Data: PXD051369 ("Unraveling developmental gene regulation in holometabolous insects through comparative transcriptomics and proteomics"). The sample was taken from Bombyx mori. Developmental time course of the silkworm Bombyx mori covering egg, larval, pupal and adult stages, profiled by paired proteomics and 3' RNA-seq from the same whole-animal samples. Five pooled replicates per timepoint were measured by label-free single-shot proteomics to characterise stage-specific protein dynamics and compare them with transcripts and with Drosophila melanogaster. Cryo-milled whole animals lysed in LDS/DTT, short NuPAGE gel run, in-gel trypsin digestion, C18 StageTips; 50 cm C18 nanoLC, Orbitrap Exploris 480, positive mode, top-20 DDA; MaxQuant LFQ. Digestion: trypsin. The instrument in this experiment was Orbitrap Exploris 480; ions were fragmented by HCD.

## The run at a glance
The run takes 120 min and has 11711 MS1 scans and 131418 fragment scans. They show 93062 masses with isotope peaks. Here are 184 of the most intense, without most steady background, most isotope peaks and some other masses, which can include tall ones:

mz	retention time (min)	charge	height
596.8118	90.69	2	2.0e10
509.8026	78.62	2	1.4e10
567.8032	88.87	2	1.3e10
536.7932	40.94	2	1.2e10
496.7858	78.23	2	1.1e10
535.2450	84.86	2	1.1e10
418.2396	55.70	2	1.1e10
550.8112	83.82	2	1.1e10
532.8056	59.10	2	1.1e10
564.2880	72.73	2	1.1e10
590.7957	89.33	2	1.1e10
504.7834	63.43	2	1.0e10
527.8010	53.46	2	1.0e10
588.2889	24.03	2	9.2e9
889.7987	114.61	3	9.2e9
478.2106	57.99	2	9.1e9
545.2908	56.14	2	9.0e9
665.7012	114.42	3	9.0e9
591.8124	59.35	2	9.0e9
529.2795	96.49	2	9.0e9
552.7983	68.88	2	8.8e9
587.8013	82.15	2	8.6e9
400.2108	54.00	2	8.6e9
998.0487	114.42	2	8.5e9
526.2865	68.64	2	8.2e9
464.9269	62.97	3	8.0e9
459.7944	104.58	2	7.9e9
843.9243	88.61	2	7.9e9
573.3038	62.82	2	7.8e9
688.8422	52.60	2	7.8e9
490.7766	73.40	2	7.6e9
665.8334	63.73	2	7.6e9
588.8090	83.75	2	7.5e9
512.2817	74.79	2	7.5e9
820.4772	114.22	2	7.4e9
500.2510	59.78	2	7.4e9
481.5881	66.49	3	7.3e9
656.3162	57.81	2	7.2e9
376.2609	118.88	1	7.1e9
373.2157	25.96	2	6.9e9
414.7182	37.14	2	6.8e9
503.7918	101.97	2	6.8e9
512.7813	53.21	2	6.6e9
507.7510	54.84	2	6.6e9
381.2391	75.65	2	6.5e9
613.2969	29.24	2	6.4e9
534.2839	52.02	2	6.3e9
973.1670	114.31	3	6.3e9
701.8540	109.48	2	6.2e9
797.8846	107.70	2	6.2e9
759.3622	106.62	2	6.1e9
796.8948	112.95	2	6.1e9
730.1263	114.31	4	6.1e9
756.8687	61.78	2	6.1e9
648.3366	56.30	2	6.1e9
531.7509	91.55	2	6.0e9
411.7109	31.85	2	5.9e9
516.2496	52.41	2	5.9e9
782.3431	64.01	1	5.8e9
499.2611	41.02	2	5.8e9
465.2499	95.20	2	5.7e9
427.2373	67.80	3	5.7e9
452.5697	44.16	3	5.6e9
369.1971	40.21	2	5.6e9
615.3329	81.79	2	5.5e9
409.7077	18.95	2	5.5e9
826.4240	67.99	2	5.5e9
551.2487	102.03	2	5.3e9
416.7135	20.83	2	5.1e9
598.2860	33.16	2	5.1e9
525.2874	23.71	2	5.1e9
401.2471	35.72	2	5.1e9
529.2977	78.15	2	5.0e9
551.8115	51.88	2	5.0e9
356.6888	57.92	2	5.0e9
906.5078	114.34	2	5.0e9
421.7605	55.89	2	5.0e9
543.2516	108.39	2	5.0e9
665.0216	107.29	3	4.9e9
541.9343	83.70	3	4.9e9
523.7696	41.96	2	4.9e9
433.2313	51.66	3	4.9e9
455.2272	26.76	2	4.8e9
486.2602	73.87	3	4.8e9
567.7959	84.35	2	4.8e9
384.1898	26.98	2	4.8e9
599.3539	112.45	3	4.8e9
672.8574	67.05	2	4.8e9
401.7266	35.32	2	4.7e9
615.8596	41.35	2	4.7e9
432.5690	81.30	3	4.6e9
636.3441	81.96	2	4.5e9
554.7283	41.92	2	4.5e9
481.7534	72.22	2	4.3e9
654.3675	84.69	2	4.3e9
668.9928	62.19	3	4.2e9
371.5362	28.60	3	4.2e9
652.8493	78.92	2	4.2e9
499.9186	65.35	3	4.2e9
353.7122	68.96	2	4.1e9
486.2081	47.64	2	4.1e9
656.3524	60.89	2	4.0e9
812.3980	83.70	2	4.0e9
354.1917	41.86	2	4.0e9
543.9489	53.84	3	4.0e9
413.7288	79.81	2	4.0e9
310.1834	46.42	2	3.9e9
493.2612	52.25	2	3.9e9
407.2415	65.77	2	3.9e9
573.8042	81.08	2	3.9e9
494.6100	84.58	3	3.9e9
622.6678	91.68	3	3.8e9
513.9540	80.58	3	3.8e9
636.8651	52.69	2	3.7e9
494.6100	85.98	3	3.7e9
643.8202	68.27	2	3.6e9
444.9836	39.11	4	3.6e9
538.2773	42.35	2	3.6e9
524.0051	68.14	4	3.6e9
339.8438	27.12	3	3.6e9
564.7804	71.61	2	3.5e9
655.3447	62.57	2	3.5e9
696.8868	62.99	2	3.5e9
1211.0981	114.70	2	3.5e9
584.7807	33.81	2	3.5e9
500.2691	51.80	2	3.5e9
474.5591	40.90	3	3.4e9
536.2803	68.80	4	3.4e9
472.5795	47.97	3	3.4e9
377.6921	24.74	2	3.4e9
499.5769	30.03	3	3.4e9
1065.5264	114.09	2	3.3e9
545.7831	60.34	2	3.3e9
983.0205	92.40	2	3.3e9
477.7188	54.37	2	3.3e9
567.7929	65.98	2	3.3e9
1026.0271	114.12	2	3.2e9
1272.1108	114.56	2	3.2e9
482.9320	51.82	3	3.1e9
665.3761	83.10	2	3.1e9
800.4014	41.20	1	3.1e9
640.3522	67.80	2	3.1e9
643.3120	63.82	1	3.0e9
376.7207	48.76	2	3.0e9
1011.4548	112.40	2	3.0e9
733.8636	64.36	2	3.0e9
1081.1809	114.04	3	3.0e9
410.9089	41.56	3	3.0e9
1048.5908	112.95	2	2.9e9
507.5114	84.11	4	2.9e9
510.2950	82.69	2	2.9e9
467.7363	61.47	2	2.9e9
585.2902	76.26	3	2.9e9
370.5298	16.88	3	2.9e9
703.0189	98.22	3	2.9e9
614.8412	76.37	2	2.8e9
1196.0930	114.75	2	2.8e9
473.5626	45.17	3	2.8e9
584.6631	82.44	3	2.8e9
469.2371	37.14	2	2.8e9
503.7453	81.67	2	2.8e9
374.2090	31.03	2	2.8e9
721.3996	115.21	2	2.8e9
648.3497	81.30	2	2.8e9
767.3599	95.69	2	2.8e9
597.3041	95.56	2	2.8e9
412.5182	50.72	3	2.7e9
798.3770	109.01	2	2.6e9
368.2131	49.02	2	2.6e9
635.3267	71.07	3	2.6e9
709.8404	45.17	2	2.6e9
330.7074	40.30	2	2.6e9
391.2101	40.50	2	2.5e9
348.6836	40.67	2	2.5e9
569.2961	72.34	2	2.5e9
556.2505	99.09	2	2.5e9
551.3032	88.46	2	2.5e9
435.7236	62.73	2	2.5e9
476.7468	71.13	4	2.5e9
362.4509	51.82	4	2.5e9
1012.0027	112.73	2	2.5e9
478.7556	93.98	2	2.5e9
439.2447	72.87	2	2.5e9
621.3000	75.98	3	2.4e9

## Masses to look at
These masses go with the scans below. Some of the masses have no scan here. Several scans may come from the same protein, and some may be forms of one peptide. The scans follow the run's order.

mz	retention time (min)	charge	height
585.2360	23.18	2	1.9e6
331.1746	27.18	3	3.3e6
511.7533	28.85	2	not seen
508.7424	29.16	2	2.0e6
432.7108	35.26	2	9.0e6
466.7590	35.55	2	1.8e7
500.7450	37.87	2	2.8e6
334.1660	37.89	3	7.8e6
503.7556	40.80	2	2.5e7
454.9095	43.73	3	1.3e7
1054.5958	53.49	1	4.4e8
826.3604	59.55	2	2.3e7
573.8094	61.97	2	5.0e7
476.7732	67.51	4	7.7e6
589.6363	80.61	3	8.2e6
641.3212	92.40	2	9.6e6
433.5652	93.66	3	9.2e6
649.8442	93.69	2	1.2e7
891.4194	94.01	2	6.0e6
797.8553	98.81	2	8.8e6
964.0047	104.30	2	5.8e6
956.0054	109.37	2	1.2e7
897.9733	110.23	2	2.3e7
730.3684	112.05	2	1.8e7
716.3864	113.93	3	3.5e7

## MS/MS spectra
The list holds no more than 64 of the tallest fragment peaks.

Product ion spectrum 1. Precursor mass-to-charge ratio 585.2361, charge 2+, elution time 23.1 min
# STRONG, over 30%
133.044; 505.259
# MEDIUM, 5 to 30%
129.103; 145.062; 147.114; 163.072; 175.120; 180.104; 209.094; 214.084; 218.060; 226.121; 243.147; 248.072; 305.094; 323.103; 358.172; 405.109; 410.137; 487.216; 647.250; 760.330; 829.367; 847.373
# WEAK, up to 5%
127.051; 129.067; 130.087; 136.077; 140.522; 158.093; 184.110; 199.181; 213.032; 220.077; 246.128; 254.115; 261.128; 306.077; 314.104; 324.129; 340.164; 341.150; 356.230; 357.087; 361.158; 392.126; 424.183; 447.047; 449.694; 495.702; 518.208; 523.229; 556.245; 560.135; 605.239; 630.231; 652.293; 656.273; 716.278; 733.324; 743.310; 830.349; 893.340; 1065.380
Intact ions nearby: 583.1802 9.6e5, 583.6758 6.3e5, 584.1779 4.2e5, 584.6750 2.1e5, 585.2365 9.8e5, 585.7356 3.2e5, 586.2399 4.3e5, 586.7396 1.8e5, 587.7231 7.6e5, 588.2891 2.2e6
What each peak is:
  163.072 y2
  323.103 y3
  410.137 y4
  523.229 y5
  243.147 b2
  358.172 b3
  487.216 b4
  647.250 b5
  324.129 b5^2
  760.330 b6
  847.373 b7
  424.183 b7^2
  145.062 y2-H2O
  305.094 y3-H2O
  392.126 y4-H2O
  226.121 b2-NH3
  340.164 b3-H2O
  341.150 b3-NH3
  630.231 b5-NH3
  743.310 b6-NH3
  829.367 b7-H2O
  830.349 b7-NH3
  361.158 int. C(cam)LS
  405.109 int. DEC(cam)
  133.044 immonium C(cam)
Sequences that fit: {"NKDEC(cam)LSC(cam)GS": "confident"}

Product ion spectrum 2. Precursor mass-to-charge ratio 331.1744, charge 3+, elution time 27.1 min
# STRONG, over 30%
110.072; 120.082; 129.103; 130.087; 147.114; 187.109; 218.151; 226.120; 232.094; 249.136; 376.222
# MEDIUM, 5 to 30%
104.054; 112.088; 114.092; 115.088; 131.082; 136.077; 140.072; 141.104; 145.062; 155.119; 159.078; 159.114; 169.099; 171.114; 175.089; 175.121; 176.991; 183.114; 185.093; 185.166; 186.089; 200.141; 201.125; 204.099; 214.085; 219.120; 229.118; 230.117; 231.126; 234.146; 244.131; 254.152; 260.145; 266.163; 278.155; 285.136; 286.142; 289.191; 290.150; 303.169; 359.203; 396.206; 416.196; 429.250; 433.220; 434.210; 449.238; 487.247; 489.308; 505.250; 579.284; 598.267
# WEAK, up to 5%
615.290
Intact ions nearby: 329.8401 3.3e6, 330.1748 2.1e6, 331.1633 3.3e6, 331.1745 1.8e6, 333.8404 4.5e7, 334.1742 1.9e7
What each peak is:
  147.114 y1
  278.155 y2
  579.284 y5
  266.163 b2
  615.290 b5
  129.103 y1-H2O
  130.087 y1-NH3
  249.136 b2-NH3
  396.206 b3-NH3
  598.267 b5-NH3
  104.054 immonium M
  110.072 immonium H
  120.082 immonium F
Sequences that fit: {"KHFSDVMK": "confident"}
Likely also present: KMSSALSAAK/3 at m/z 331.85, with y2 218.151, b2 260.145, y3 289.191, y4 376.222, b4 434.210, y5 489.308, b5 505.250

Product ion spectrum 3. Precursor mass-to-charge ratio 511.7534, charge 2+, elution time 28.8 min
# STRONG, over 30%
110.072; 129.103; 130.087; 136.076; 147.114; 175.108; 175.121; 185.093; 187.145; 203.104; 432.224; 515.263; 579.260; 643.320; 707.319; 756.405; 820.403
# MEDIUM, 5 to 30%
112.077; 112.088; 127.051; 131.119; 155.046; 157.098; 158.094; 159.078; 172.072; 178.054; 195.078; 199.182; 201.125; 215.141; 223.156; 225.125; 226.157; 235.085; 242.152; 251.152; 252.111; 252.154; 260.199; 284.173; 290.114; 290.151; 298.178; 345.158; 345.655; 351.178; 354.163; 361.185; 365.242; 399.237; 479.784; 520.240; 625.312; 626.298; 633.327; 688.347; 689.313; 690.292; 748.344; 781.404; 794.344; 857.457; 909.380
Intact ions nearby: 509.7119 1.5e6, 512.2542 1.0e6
What each peak is:
  175.121 y1
  290.151 y2
  361.185 y3
  432.224 y4
  579.260 y5
  707.319 y6
  354.163 y6^2
  820.403 y7
  203.104 b2
  158.094 y1-NH3
  515.263 y5-CH4SO
  643.320 y6-CH4SO
  689.313 y6-H2O
  690.292 y6-NH3
  345.158 y6-H2O^2
  756.405 y7-CH4SO
  857.457 y8-CH4SO
  185.093 b2-H2O
  298.178 b3-H2O
  175.108 a2
  112.088 immonium R-NH3
Sequences that fit: {"TTIQM(ox)AADR": "confident"}

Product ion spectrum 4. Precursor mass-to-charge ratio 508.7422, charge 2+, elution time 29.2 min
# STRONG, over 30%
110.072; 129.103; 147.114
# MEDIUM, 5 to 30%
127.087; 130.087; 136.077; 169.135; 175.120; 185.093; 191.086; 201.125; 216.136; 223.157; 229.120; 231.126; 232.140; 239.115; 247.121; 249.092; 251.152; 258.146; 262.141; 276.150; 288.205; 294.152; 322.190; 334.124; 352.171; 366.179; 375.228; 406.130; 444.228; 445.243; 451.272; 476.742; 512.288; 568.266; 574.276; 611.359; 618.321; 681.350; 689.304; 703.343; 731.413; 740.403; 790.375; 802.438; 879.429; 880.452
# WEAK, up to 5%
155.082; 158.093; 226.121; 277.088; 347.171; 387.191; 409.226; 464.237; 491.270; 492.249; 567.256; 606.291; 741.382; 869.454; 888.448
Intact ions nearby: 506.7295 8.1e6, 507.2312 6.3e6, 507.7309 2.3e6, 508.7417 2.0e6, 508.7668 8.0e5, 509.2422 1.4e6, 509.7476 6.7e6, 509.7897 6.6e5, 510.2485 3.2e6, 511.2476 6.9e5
What each peak is:
  147.114 y1
  262.141 y2
  375.228 y3
  512.288 y4
  611.359 y5
  740.403 y6
  869.454 y7
  277.088 b2
  406.130 b3
  129.103 y1-H2O
  130.087 y1-NH3
  249.092 a2
  476.742 precursor-CH4SO^2
  366.179 int. EVH
  110.072 immonium H
Sequences that fit: {"M(ox)EEVHIDK": "confident"}

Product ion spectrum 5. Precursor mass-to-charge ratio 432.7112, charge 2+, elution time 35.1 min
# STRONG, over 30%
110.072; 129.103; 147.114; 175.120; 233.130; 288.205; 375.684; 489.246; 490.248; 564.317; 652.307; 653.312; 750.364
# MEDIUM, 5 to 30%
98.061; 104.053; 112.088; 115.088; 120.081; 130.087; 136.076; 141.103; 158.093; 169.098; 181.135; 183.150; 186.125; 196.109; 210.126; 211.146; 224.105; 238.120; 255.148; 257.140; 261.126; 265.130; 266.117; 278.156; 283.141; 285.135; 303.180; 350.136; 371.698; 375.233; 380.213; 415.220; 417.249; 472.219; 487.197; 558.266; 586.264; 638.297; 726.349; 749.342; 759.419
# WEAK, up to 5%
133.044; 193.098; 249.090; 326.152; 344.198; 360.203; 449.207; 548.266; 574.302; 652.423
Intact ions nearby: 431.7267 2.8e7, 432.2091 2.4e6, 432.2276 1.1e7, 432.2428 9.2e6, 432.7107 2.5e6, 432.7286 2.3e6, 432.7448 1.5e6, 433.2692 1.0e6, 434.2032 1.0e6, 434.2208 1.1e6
What each peak is:
  147.114 y1
  278.156 y2
  726.349 y6
  285.135 b2
  487.197 b4
  586.264 b5
  129.103 y1-H2O
  130.087 y1-NH3
  261.126 y2-NH3
  360.203 y3-NH3
  238.120 y4-NH3^2
  257.140 a2
  558.266 a5
  350.136 int. FSD
  449.207 int. FSDV
  104.053 immonium M
  110.072 immonium H
  120.081 immonium F
Sequences that fit: {"HFSDVMK with an M+1 precursor": "likely"}

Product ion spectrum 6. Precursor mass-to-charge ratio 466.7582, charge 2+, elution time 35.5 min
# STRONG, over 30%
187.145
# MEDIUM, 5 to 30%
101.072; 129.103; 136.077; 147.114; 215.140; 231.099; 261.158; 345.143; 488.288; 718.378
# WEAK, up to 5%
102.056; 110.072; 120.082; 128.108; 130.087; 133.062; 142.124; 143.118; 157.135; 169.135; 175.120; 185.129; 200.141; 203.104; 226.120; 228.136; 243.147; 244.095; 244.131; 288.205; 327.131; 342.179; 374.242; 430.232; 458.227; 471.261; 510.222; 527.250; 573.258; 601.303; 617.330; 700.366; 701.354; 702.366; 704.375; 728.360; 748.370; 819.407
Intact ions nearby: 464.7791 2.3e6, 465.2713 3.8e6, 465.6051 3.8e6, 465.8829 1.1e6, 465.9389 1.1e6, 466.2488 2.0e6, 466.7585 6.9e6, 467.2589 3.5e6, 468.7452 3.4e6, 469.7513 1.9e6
What each peak is:
  147.114 y1
  261.158 y2
  374.242 y3
  488.288 y4
  617.330 y5
  718.378 y6
  215.140 b2
  129.103 y1-H2O
  130.087 y1-NH3
  243.147 y2-H2O
  244.131 y2-NH3
  471.261 y4-NH3
  700.366 y6-H2O
  701.354 y6-NH3
  187.145 a2
  200.141 int. NL-CO
  203.104 int. TE-CO
  228.136 int. NL
  231.099 int. TE
  244.095 int. EN
  327.131 int. TEN-H2O
  342.179 int. NLN
  345.143 int. TEN
  458.227 int. ITEN
  102.056 immonium E
Sequences that fit: {"TITENLNK": "confident"}

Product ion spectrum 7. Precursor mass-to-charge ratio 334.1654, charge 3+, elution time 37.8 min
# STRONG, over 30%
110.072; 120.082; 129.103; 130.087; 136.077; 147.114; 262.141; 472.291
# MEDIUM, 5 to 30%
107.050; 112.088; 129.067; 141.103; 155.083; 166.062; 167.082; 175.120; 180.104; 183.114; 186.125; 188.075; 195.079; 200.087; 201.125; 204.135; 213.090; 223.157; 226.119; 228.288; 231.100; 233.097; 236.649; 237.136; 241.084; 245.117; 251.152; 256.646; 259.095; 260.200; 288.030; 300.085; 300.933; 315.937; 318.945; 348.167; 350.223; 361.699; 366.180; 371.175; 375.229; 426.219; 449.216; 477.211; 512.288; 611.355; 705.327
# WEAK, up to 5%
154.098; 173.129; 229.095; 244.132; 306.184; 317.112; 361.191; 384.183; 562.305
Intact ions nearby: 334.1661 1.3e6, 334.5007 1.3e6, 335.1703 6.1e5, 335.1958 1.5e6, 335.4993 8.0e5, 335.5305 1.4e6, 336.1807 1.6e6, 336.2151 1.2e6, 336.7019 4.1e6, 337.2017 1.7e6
Relative to scan 4, this peptide measures about 16.00 Da lighter. Shared peaks include that scan's y1, y2, y3, y4 and y5.
What each peak is:
  147.114 y1
  262.141 y2
  375.229 y3
  512.288 y4
  256.646 y4^2
  611.355 y5
  306.184 y5^2
  129.103 y1-H2O
  130.087 y1-NH3
  244.132 y2-H2O
  245.117 y2-NH3
  361.699 y6-H2O^2
  426.219 y7-H2O^2
  233.097 a2
  348.167 int. EVH-H2O
  350.223 int. VHI
  366.180 int. EVH
  110.072 immonium H
Sequences that fit: {"MEEVHIDK": "confident"}

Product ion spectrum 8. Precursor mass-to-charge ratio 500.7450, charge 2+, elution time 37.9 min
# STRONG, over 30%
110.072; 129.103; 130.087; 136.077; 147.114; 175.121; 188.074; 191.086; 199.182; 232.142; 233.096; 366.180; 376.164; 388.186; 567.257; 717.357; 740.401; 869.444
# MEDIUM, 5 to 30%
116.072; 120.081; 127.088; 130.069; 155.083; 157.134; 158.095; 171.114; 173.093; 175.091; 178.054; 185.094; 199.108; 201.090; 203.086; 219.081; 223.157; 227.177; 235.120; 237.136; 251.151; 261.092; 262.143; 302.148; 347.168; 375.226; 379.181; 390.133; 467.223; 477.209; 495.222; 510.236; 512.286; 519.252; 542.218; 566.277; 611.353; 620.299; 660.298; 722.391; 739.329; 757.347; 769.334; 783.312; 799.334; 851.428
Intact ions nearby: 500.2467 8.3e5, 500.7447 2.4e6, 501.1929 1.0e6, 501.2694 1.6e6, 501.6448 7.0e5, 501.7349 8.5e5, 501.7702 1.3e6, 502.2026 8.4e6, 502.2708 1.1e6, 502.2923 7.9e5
Same neutral mass as scan 7, at another charge and at about the same time. Shared peaks include that scan's y1, y2, y3, y4 and y5.
What each peak is:
  147.114 y1
  262.143 y2
  375.226 y3
  512.286 y4
  611.353 y5
  740.401 y6
  869.444 y7
  261.092 b2
  390.133 b3
  129.103 y1-H2O
  130.087 y1-NH3
  722.391 y6-H2O
  851.428 y7-H2O
  233.096 a2
  366.180 int. EVH
  495.222 int. EEVH
  110.072 immonium H
Sequences that fit: {"MEEVHIDK": "confident"}

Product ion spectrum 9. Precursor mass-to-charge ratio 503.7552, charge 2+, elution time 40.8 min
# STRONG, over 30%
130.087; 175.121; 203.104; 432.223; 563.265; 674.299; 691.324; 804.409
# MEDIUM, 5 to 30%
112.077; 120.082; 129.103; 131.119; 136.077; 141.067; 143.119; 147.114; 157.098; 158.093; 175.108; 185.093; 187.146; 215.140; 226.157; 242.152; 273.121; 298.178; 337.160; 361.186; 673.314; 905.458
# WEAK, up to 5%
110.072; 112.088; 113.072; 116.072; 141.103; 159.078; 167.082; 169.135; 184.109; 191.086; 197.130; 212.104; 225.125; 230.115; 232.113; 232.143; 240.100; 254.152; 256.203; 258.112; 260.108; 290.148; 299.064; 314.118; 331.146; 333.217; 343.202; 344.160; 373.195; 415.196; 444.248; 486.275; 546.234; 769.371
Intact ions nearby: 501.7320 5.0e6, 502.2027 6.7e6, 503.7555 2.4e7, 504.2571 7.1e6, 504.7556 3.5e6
Relative to scan 3, this peptide measures about 16.00 Da lighter. Shared peaks include scan 3's b2, y1, y2, y3 and y4. Shifted by that mass: scan 3's y5 to 563.265, y6 to 691.324, y7 to 804.409.
What each peak is:
  175.121 y1
  290.148 y2
  361.186 y3
  432.223 y4
  563.265 y5
  691.324 y6
  804.409 y7
  905.458 y8
  203.104 b2
  444.248 b4
  158.093 y1-NH3
  273.121 y2-NH3
  344.160 y3-NH3
  415.196 y4-NH3
  546.234 y5-NH3
  673.314 y6-H2O
  674.299 y6-NH3
  337.160 y6-H2O^2
  185.093 b2-H2O
  298.178 b3-H2O
  175.108 a2
  187.146 int. TI-CO
  197.130 int. TI-H2O
  215.140 int. TI
  232.113 int. QM-CO
  242.152 int. IQ
  258.112 int. AAD
  260.108 int. QM
  331.146 int. QMA
  343.202 int. TIQ
  373.195 int. IQM
  112.088 immonium R-NH3
Sequences that fit: {"TTIQMAADR": "confident"}

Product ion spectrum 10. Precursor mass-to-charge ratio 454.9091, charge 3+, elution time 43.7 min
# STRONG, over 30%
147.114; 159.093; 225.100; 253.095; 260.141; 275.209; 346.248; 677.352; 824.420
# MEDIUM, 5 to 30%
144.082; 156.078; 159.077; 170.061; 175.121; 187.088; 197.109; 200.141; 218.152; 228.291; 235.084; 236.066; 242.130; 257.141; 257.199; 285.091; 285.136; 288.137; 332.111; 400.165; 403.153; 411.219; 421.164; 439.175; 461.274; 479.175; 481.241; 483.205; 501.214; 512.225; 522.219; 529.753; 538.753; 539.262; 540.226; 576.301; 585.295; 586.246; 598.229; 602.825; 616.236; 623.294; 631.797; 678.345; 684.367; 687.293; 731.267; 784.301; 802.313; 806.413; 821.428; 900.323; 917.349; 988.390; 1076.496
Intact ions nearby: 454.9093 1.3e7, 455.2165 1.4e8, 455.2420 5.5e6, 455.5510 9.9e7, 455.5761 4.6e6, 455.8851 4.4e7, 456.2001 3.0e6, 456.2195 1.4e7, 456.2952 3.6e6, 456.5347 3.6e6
What each peak is:
  175.121 y1
  585.295 y4
  684.367 y5
  821.428 y6
  411.219 y6^2
  602.825 y11^2
  159.077 b2
Sequences that fit: {"SAGGIGVHVHC(cam)IR": "probable"}
Likely also present: TWDHFTDDAKK/3 at m/z 455.22, with y1 147.114, y2 275.209, b2 288.137, y3 346.248, y4 461.274, b4 540.226, y5 576.301, y6 677.352, b5 687.293, y7 824.420

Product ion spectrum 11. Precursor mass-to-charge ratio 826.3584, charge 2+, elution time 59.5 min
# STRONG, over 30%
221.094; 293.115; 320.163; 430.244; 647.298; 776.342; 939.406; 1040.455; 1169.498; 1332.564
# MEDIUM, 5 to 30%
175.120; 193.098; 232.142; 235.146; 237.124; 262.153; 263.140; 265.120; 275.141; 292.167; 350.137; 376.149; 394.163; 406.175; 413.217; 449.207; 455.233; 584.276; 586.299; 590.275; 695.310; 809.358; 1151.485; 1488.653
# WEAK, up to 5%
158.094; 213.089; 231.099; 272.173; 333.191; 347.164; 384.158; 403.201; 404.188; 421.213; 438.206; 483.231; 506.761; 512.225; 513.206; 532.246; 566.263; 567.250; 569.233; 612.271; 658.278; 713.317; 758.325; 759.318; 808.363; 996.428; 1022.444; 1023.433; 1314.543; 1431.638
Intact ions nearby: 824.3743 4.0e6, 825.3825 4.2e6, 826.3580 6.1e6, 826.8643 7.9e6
What each peak is:
  175.120 y1
  262.153 y2
  333.191 y3
  430.244 y4
  590.275 y5
  647.298 y6
  776.342 y7
  939.406 y8
  1040.455 y9
  1169.498 y10
  1332.564 y11
  1431.638 y12
  1488.653 y13
  221.094 b2
  320.163 b3
  483.231 b4
  612.271 b5
  713.317 b6
  158.094 y1-NH3
  413.217 y4-NH3
  758.325 y7-H2O
  759.318 y7-NH3
  1022.444 y9-H2O
  1023.433 y9-NH3
  1151.485 y10-H2O
  1314.543 y11-H2O
  658.278 y11-NH3^2
  695.310 b6-H2O
  193.098 a2
  292.167 a3
  455.233 a4
  584.276 a5
  213.089 int. ET-H2O
  231.099 int. ET
  235.146 int. VY-CO
  237.124 int. TY-CO
  263.140 int. VY
  265.120 int. TY
  293.115 int. YE
  350.137 int. YEG
  394.163 int. YET
  449.207 int. GVYE
Sequences that fit: {"YGVYETYEGC(cam)PASR": "confident"}

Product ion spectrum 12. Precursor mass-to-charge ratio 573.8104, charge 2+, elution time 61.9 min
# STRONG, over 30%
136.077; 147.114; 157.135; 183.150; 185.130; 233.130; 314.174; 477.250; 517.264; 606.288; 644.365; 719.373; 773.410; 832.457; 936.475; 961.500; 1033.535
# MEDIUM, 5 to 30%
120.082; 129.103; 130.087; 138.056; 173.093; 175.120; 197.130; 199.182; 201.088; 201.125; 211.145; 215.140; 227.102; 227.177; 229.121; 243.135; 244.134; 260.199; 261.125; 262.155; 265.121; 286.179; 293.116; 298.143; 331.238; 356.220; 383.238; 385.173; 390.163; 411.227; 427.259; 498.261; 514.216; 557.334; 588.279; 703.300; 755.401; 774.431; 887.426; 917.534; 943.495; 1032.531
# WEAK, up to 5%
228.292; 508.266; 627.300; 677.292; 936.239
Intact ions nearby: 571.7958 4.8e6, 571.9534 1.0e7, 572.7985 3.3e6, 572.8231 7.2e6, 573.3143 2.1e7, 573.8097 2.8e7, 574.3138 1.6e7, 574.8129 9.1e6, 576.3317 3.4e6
What each peak is:
  147.114 y1
  260.199 y2
  331.238 y3
  557.334 y5
  644.365 y6
  773.410 y7
  936.475 y8
  1033.535 y9
  517.264 y9^2
  211.145 b2
  887.426 b8
  129.103 y1-H2O
  130.087 y1-NH3
  314.174 y6-NH3^2
  755.401 y7-H2O
  508.266 y9-H2O^2
  183.150 a2
  298.143 int. PEA
  385.173 int. SPEA
  411.227 int. PEAI
  703.300 int. PYESPE
  136.077 immonium Y
Sequences that fit: {"LPYESPEAIK": "confident"}
Likely also present: LAELLESQSR/2 at m/z 573.31, with y1 175.120, b2 185.130, y2 262.155, b4 427.259, y5 606.288, y6 719.373, y7 832.457, y8 961.500

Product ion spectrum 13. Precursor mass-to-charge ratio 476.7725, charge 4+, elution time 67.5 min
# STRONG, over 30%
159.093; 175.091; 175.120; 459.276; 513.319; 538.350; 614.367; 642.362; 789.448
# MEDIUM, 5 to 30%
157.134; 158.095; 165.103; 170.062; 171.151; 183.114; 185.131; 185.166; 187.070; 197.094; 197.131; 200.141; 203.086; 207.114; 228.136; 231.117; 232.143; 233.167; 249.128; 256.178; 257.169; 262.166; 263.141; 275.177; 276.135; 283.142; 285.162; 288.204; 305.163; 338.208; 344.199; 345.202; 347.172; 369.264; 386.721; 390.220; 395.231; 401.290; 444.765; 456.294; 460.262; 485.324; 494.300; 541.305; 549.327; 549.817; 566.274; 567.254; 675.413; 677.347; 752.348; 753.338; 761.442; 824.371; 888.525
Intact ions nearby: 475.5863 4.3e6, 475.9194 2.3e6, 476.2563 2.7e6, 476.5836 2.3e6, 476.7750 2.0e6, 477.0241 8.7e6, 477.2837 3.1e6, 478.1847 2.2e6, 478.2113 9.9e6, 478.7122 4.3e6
What each peak is:
  175.120 y1
  288.204 y2
  401.290 y3
  538.350 y4
  675.413 y5
  338.208 y5^2
  789.448 y6
  395.231 y6^2
  888.525 y7
  444.765 y7^2
  494.300 y8^2
  256.178 b2
  369.264 b3
  456.294 b4
  513.319 b5
  642.362 b6
  158.095 y1-NH3
  386.721 y6-NH3^2
  549.817 y9-NH3^2
  485.324 a5
  614.367 a6
  200.141 int. QV-CO
  228.136 int. QV
  276.135 int. FQ
Sequences that fit: {"RVLSGEFQVVNHHLLR": "confident"}

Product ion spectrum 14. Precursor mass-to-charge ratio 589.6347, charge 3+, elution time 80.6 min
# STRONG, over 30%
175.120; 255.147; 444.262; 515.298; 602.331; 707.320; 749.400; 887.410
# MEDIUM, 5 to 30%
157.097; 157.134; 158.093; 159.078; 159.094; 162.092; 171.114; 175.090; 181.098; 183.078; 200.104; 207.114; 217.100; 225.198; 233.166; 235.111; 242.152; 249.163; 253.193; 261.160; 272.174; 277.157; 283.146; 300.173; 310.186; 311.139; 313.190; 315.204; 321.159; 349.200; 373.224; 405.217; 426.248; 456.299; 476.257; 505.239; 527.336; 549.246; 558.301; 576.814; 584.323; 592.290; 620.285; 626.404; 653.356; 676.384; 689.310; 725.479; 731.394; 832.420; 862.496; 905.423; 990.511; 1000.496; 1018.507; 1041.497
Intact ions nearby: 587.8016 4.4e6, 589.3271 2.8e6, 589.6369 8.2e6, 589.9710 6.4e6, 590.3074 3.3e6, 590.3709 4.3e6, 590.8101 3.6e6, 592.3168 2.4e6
What each peak is:
  175.120 y1
  272.174 y2
  373.224 y3
  444.262 y4
  515.298 y5
  602.331 y6
  749.400 y7
  311.139 b2
  549.246 b4
  620.285 b5
  707.320 b6
  905.423 b8
  1018.507 b9
  158.093 y1-NH3
  255.147 y2-NH3
  426.248 y4-H2O
  584.323 y6-H2O
  731.394 y7-H2O
  689.310 b6-H2O
  887.410 b8-H2O
  1000.496 b9-H2O
  283.146 a2
  592.290 a5
  990.511 a9
  159.078 int. AS
  207.114 int. FS-CO
  217.100 int. FS-H2O
  233.166 int. LF-CO
  235.111 int. FS
  261.160 int. LF
Sequences that fit: {"YFTHASPTLFSAATPR": "confident"}

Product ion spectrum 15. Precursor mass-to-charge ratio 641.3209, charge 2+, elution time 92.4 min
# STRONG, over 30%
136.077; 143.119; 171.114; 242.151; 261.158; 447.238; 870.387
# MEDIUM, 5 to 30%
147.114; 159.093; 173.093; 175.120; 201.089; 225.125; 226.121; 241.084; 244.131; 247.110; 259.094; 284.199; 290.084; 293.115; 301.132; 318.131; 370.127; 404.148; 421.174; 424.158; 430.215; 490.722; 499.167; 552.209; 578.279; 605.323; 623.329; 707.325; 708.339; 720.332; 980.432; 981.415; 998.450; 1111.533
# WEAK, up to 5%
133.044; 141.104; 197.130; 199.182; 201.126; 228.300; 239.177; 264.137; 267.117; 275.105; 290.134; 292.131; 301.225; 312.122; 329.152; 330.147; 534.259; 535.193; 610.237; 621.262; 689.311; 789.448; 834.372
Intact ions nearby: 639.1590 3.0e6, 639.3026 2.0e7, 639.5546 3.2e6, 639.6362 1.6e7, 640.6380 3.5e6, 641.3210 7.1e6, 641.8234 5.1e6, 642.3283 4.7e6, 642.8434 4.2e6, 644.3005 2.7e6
What each peak is:
  147.114 y1
  261.158 y2
  447.238 y3
  578.279 y4
  707.325 y5
  870.387 y6
  998.450 y7
  1111.533 y8
  171.114 b2
  284.199 b3
  244.131 y2-NH3
  430.215 y3-NH3
  689.311 y5-H2O
  980.432 y7-H2O
  981.415 y7-NH3
  490.722 y7-H2O^2
  143.119 a2
  242.151 int. LQ
  264.137 int. QY-CO
  275.105 int. YE-H2O
  290.134 int. MW-CO
  292.131 int. QY
  293.115 int. YE
  301.132 int. WN
  318.131 int. MW
  421.174 int. QYE
  424.158 int. YEM
  534.259 int. LQYE
  610.237 int. YEMW
  136.077 immonium Y
  159.093 immonium W
Sequences that fit: {"GILQYEMWNK": "confident"}

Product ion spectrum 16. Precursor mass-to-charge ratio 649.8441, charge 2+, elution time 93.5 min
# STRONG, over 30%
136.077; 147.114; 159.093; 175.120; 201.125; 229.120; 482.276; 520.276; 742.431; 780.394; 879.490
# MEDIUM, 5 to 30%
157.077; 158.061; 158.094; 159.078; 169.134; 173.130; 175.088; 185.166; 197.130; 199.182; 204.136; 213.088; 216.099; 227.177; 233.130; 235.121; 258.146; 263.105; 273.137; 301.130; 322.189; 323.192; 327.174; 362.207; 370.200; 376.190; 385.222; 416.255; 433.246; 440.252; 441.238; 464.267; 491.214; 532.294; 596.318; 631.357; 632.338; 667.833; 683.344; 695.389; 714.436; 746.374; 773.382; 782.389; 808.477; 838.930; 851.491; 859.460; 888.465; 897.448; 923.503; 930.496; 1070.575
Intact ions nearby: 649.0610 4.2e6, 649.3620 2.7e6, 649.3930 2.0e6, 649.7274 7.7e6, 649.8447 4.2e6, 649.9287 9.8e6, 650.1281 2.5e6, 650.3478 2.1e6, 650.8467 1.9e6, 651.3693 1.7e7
What each peak is:
  147.114 y1
  385.222 y3
  482.276 y4
  596.318 y5
  695.389 y6
  808.477 y7
  923.503 y8
  1070.575 y9
  229.120 b2
  376.190 b3
  491.214 b4
  464.267 y4-H2O
  897.448 b8-NH3
  201.125 a2
Sequences that fit: {"DLFDIVNPHTK": "confident"}

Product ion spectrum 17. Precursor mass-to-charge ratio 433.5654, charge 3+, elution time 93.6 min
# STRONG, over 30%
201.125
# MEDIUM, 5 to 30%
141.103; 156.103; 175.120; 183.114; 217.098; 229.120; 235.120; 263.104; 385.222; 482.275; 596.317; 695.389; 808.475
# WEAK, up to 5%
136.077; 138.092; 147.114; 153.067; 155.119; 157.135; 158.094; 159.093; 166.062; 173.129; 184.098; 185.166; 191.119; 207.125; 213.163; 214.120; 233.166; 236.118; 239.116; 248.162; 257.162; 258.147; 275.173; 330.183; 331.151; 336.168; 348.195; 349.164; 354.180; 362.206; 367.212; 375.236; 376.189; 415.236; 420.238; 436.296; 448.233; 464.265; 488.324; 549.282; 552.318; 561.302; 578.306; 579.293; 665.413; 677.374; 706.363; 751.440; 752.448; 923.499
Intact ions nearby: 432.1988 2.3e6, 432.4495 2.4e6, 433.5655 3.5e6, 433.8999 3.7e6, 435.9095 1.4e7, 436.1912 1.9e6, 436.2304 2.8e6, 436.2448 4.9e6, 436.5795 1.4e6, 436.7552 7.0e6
Same neutral mass as scan 16, in a different charge state and at about the same time. Recurring here: that scan's b3, y1, y3, y4, y5, y6, y7 and y8.
What each peak is:
  147.114 y1
  248.162 y2
  385.222 y3
  482.275 y4
  596.317 y5
  695.389 y6
  348.195 y6^2
  808.475 y7
  923.499 y8
  229.120 b2
  376.189 b3
  367.212 y3-H2O
  464.265 y4-H2O
  578.306 y5-H2O
  579.293 y5-NH3
  677.374 y6-H2O
  201.125 a2
  185.166 int. IV-CO
  207.125 int. PH-CO
  213.163 int. IV
  214.120 int. VN
  235.120 int. PH
  239.116 int. HT
  263.104 int. FD
  336.168 int. PHT
  349.164 int. NPH
  448.233 int. VNPH
Sequences that fit: {"DLFDIVNPHTK": "confident"}

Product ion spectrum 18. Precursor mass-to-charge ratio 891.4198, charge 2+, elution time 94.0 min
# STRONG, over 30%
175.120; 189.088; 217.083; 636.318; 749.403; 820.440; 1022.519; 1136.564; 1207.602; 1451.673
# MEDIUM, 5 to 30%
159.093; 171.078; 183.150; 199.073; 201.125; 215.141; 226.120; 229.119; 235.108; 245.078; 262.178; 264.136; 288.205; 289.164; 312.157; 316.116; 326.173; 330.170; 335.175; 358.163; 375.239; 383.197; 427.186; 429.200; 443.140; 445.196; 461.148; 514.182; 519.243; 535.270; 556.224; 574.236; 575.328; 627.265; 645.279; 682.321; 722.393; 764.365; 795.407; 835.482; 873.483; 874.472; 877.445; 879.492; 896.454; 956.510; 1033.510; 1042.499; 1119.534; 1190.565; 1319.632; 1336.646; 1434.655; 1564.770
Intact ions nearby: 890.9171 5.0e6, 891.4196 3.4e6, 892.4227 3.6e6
What each peak is:
  175.120 y1
  288.205 y2
  375.239 y3
  535.270 y4
  636.318 y5
  749.403 y6
  820.440 y7
  1022.519 y9
  1136.564 y10
  1207.602 y11
  1336.646 y12
  1451.673 y13
  1564.770 y14
  217.083 b2
  330.170 b3
  445.196 b4
  574.236 b5
  645.279 b6
  1119.534 y10-NH3
  1190.565 y11-NH3
  1434.655 y13-NH3
  199.073 b2-H2O
  312.157 b3-H2O
  427.186 b4-H2O
  556.224 b5-H2O
  627.265 b6-H2O
  189.088 a2
  201.125 int. SL
  215.141 int. IT
  229.119 int. ID
  245.078 int. DE
  316.116 int. DEA
  358.163 int. EID
  429.200 int. IDEA
Sequences that fit: {"SEIDEANMAAITC(cam)SLR with an M+1 precursor": "confident"}

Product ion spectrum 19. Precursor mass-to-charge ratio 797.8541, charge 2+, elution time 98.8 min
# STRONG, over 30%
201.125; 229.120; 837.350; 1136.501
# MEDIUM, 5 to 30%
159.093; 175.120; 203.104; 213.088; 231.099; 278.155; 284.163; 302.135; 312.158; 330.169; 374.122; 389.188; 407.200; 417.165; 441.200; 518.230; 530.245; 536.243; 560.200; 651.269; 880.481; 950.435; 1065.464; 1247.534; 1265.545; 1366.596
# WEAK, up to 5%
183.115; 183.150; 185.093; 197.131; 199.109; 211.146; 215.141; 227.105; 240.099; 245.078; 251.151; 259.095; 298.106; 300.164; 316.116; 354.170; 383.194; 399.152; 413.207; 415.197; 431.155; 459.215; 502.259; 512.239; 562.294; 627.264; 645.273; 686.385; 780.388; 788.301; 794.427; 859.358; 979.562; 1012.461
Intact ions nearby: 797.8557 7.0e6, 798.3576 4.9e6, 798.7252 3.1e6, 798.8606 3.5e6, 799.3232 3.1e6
What each peak is:
  278.155 y2
  407.200 y3
  536.243 y4
  651.269 y5
  837.350 y6
  950.435 y7
  1065.464 y8
  1136.501 y9
  1265.545 y10
  1366.596 y11
  229.120 b2
  330.169 b3
  459.215 b4
  530.245 b5
  645.273 b6
  389.188 y3-H2O
  518.230 y4-H2O
  1247.534 y10-H2O
  312.158 b3-H2O
  441.200 b4-H2O
  512.239 b5-H2O
  627.264 b6-H2O
  201.125 a2
  197.131 int. LT-H2O
  203.104 int. TE-CO
  213.088 int. TE-H2O
  215.141 int. LT
  231.099 int. TE
  245.078 int. DE
  259.095 int. EE
  298.106 int. EAD-H2O
  302.135 int. TEA
  316.116 int. EAD
  374.122 int. DEE
  415.197 int. DLW
  417.165 int. TEAD
  560.200 int. WDEE
  159.093 immonium W
Sequences that fit: {"DLTEADLWDEEMK": "confident"}

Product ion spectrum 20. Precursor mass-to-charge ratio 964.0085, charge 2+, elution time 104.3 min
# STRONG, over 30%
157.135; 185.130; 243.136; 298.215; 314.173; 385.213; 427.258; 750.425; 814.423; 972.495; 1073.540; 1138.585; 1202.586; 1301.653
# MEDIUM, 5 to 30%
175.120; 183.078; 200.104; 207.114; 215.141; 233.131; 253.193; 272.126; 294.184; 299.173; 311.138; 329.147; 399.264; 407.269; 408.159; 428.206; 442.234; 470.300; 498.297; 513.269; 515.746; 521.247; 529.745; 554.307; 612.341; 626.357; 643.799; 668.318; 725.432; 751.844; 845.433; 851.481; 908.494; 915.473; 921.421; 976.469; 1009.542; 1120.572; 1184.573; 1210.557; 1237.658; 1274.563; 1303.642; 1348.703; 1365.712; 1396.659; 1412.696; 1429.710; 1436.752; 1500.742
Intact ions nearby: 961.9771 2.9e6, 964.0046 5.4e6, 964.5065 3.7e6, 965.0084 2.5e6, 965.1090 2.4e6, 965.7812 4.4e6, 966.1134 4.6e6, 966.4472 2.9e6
What each peak is:
  294.184 y2
  407.269 y3
  554.307 y4
  814.423 y6
  915.473 y7
  972.495 y8
  1073.540 y9
  1202.586 y10
  1301.653 y11
  1429.710 y12
  1500.742 y13
  185.130 b2
  298.215 b3
  427.258 b4
  498.297 b5
  626.357 b6
  725.432 b7
  750.425 y6-CH4SO
  908.494 y8-CH4SO
  1009.542 y9-CH4SO
  1138.585 y10-CH4SO
  1184.573 y10-H2O
  1237.658 y11-CH4SO
  1365.712 y12-CH4SO
  1412.696 y12-NH3
  1436.752 y13-CH4SO
  157.135 a2
  399.264 a4
  470.300 a5
  200.104 int. AQ
  215.141 int. IE-CO
  243.136 int. IE
  299.173 int. AQV
  311.138 int. EAQ-H2O
  314.173 int. IEA
  329.147 int. EAQ
  408.159 int. PYM(ox)
  442.234 int. IEAQ
  521.247 int. PYM(ox)L
  668.318 int. PYM(ox)LF
Sequences that fit: {"AIIEAQVETGTPYM(ox)LFK": "probable"}

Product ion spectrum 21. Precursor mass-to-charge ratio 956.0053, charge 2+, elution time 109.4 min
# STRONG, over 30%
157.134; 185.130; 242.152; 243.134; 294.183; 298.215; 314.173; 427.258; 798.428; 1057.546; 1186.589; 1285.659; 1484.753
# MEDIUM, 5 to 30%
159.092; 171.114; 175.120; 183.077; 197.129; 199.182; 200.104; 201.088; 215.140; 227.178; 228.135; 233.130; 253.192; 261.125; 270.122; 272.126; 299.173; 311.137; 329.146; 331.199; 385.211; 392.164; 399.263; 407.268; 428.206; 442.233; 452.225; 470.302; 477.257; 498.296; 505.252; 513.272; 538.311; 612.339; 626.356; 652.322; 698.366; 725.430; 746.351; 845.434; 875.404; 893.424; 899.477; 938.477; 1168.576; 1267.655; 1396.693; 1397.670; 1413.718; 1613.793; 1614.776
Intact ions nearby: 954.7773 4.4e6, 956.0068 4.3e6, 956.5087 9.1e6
Against scan 20, the neutral mass is about 16.01 Da lighter. Recurring here: that scan's b2, b3, b4, b5, b6, b7, y2 and y3. Moved by the same mass: that scan's y4 to 538.311, y6 to 798.428, y7 to 899.477, y9 to 1057.546, y10 to 1186.589.
What each peak is:
  294.183 y2
  407.268 y3
  538.311 y4
  798.428 y6
  899.477 y7
  1057.546 y9
  1186.589 y10
  1285.659 y11
  1413.718 y12
  1484.753 y13
  1613.793 y14
  185.130 b2
  298.215 b3
  427.258 b4
  498.296 b5
  626.356 b6
  725.430 b7
  1168.576 y10-H2O
  1267.655 y11-H2O
  1396.693 y12-NH3
  157.134 a2
  399.263 a4
  470.302 a5
  183.077 int. EA-H2O
  199.182 int. II-CO
  200.104 int. AQ
  201.088 int. EA
  215.140 int. IE-CO
  227.178 int. II
  228.135 int. QV
  233.130 int. PY-CO
  243.134 int. IE
  261.125 int. PY
  299.173 int. AQV
  311.137 int. EAQ-H2O
  314.173 int. IEA
  329.146 int. EAQ
  392.164 int. PYM
  442.233 int. IEAQ
  505.252 int. PYML
  652.322 int. PYMLF
Sequences that fit: {"AIIEAQVETGTPYMLFK": "confident"}

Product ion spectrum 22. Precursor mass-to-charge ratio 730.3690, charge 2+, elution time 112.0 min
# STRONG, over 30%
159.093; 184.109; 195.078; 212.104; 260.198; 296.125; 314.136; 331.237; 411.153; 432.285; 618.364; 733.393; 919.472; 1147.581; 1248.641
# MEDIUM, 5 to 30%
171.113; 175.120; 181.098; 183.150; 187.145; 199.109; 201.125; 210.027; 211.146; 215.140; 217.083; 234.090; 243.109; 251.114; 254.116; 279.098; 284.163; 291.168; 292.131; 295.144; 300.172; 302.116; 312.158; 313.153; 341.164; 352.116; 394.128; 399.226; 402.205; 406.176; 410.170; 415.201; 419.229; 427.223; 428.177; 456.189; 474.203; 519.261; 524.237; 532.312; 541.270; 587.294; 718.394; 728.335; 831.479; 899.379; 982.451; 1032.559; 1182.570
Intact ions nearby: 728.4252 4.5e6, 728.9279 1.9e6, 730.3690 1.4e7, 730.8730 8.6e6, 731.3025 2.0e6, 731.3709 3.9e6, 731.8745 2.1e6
What each peak is:
  260.198 y2
  331.237 y3
  432.285 y4
  618.364 y5
  733.393 y6
  919.472 y7
  1032.559 y8
  1147.581 y9
  1248.641 y10
  212.104 b2
  313.153 b3
  428.177 b4
  541.270 b5
  195.078 b2-NH3
  295.144 b3-H2O
  296.125 b3-NH3
  410.170 b4-H2O
  411.153 b4-NH3
  524.237 b5-NH3
  184.109 a2
  171.113 int. PT-CO
  181.098 int. PT-H2O
  199.109 int. PT
  217.083 int. TD
  300.172 int. LW
  302.116 int. WD
  314.136 int. PTD
  415.201 int. DLW
  427.223 int. PTDL
  474.203 int. DWTA
  728.335 int. PTDLWD
  159.093 immonium W
Sequences that fit: {"NPTDLWDWTALK": "confident"}
Likely also present: AFAEIIPWIQSGK/2 at m/z 730.40, with y3 291.168, y4 419.229, y5 532.312, y6 718.394

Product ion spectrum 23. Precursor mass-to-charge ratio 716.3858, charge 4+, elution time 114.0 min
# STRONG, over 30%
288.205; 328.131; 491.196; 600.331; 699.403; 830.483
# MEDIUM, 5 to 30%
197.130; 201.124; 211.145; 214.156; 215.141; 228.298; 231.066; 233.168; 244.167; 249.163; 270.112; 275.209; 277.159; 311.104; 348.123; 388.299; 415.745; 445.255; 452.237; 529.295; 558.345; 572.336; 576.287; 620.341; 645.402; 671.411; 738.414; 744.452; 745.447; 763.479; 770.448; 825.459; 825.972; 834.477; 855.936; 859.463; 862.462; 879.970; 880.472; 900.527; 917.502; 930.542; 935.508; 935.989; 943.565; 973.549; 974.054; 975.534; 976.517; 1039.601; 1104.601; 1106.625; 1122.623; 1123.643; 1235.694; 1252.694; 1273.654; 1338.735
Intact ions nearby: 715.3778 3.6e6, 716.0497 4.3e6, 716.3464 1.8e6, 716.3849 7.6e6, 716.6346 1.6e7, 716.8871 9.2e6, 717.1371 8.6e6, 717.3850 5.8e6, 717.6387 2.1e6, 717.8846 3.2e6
What each peak is:
  275.209 y2
  388.299 y3
  763.479 y6
  1039.601 y8
  1338.735 y11
  738.414 y12^2
  879.970 y14^2
  529.295 b5
  600.331 b6
  699.403 b7
  862.462 b8
  975.534 b9
  1104.601 b10
  855.936 b15^2
  745.447 y6-H2O
  935.508 y15-H2O^2
  935.989 y15-NH3^2
  572.336 a6
  671.411 a7
  834.477 a8
  880.472 y14^2 isotope
Sequences that fit: {"RPGAFAVYLEPWHADIFEFLDLKK": "confident"}

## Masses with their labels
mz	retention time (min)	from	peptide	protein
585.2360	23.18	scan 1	NKDEC(cam)LSC(cam)GS	Ribonucleoside-diphosphate reductase (A0A8R2ALM6)
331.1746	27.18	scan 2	KHFSDVMK	Ribonucleoside-diphosphate reductase (A0A8R2ALM6)
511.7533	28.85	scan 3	TTIQM(ox)AADR	Ribonucleoside-diphosphate reductase (A0A8R2ALM6)
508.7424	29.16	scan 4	M(ox)EEVHIDK	Ribonucleoside-diphosphate reductase (A0A8R2ALM6)
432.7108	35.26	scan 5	HFSDVMK with an M+1 precursor (uncertain)	Ribonucleoside-diphosphate reductase (A0A8R2ALM6), if the peptide is right
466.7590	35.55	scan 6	TITENLNK	Ribonucleoside-diphosphate reductase (A0A8R2ALM6)
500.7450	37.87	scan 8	MEEVHIDK	Ribonucleoside-diphosphate reductase (A0A8R2ALM6)
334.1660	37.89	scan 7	MEEVHIDK	Ribonucleoside-diphosphate reductase (A0A8R2ALM6)
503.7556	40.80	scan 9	TTIQMAADR	Ribonucleoside-diphosphate reductase (A0A8R2ALM6)
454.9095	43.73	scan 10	SAGGIGVHVHC(cam)IR	Ribonucleoside-diphosphate reductase (A0A8R2ALM6)
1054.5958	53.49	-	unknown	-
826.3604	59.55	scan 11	YGVYETYEGC(cam)PASR	Ribonucleoside-diphosphate reductase (A0A8R2ALM6)
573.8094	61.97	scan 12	LPYESPEAIK	Ribonucleoside-diphosphate reductase (A0A8R2ALM6)
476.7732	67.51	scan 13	RVLSGEFQVVNHHLLR	Ribonucleoside-diphosphate reductase (A0A8R2ALM6)
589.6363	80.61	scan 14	YFTHASPTLFSAATPR	Ribonucleoside-diphosphate reductase (A0A8R2ALM6)
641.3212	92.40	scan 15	GILQYEMWNK	Ribonucleoside-diphosphate reductase (A0A8R2ALM6)
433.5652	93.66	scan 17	DLFDIVNPHTK	Ribonucleoside-diphosphate reductase (A0A8R2ALM6)
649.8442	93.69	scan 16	DLFDIVNPHTK	Ribonucleoside-diphosphate reductase (A0A8R2ALM6)
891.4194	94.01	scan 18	SEIDEANMAAITC(cam)SLR with an M+1 precursor	Ribonucleoside-diphosphate reductase (A0A8R2ALM6)
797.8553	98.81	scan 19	DLTEADLWDEEMK	Ribonucleoside-diphosphate reductase (A0A8R2ALM6)
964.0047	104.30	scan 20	AIIEAQVETGTPYM(ox)LFK	Ribonucleoside-diphosphate reductase (A0A8R2ALM6)
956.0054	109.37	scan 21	AIIEAQVETGTPYMLFK	Ribonucleoside-diphosphate reductase (A0A8R2ALM6)
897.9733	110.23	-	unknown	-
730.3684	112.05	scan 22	NPTDLWDWTALK	Ribonucleoside-diphosphate reductase (A0A8R2ALM6)
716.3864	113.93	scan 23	RPGAFAVYLEPWHADIFEFLDLKK	Ribonucleoside-diphosphate reductase (A0A8R2ALM6)

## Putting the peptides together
- Scans 1, 2, 3, 4, 6, 7, 8, 9, 10, 11, 12, 13, 14, 15, 16, 17, 18, 19, 20, 21, 22 and 23: 17 peptides of Ribonucleoside-diphosphate reductase (101741714, A0A8R2ALM6). These scans cover residues 17-24, 99-117, 204-219, 251-263, 300-323, 399-415, 479-486, 524-533, 557-592, 635-663, 697-705 and 773-798 of its 798 residues. Scan 5 may belong here too.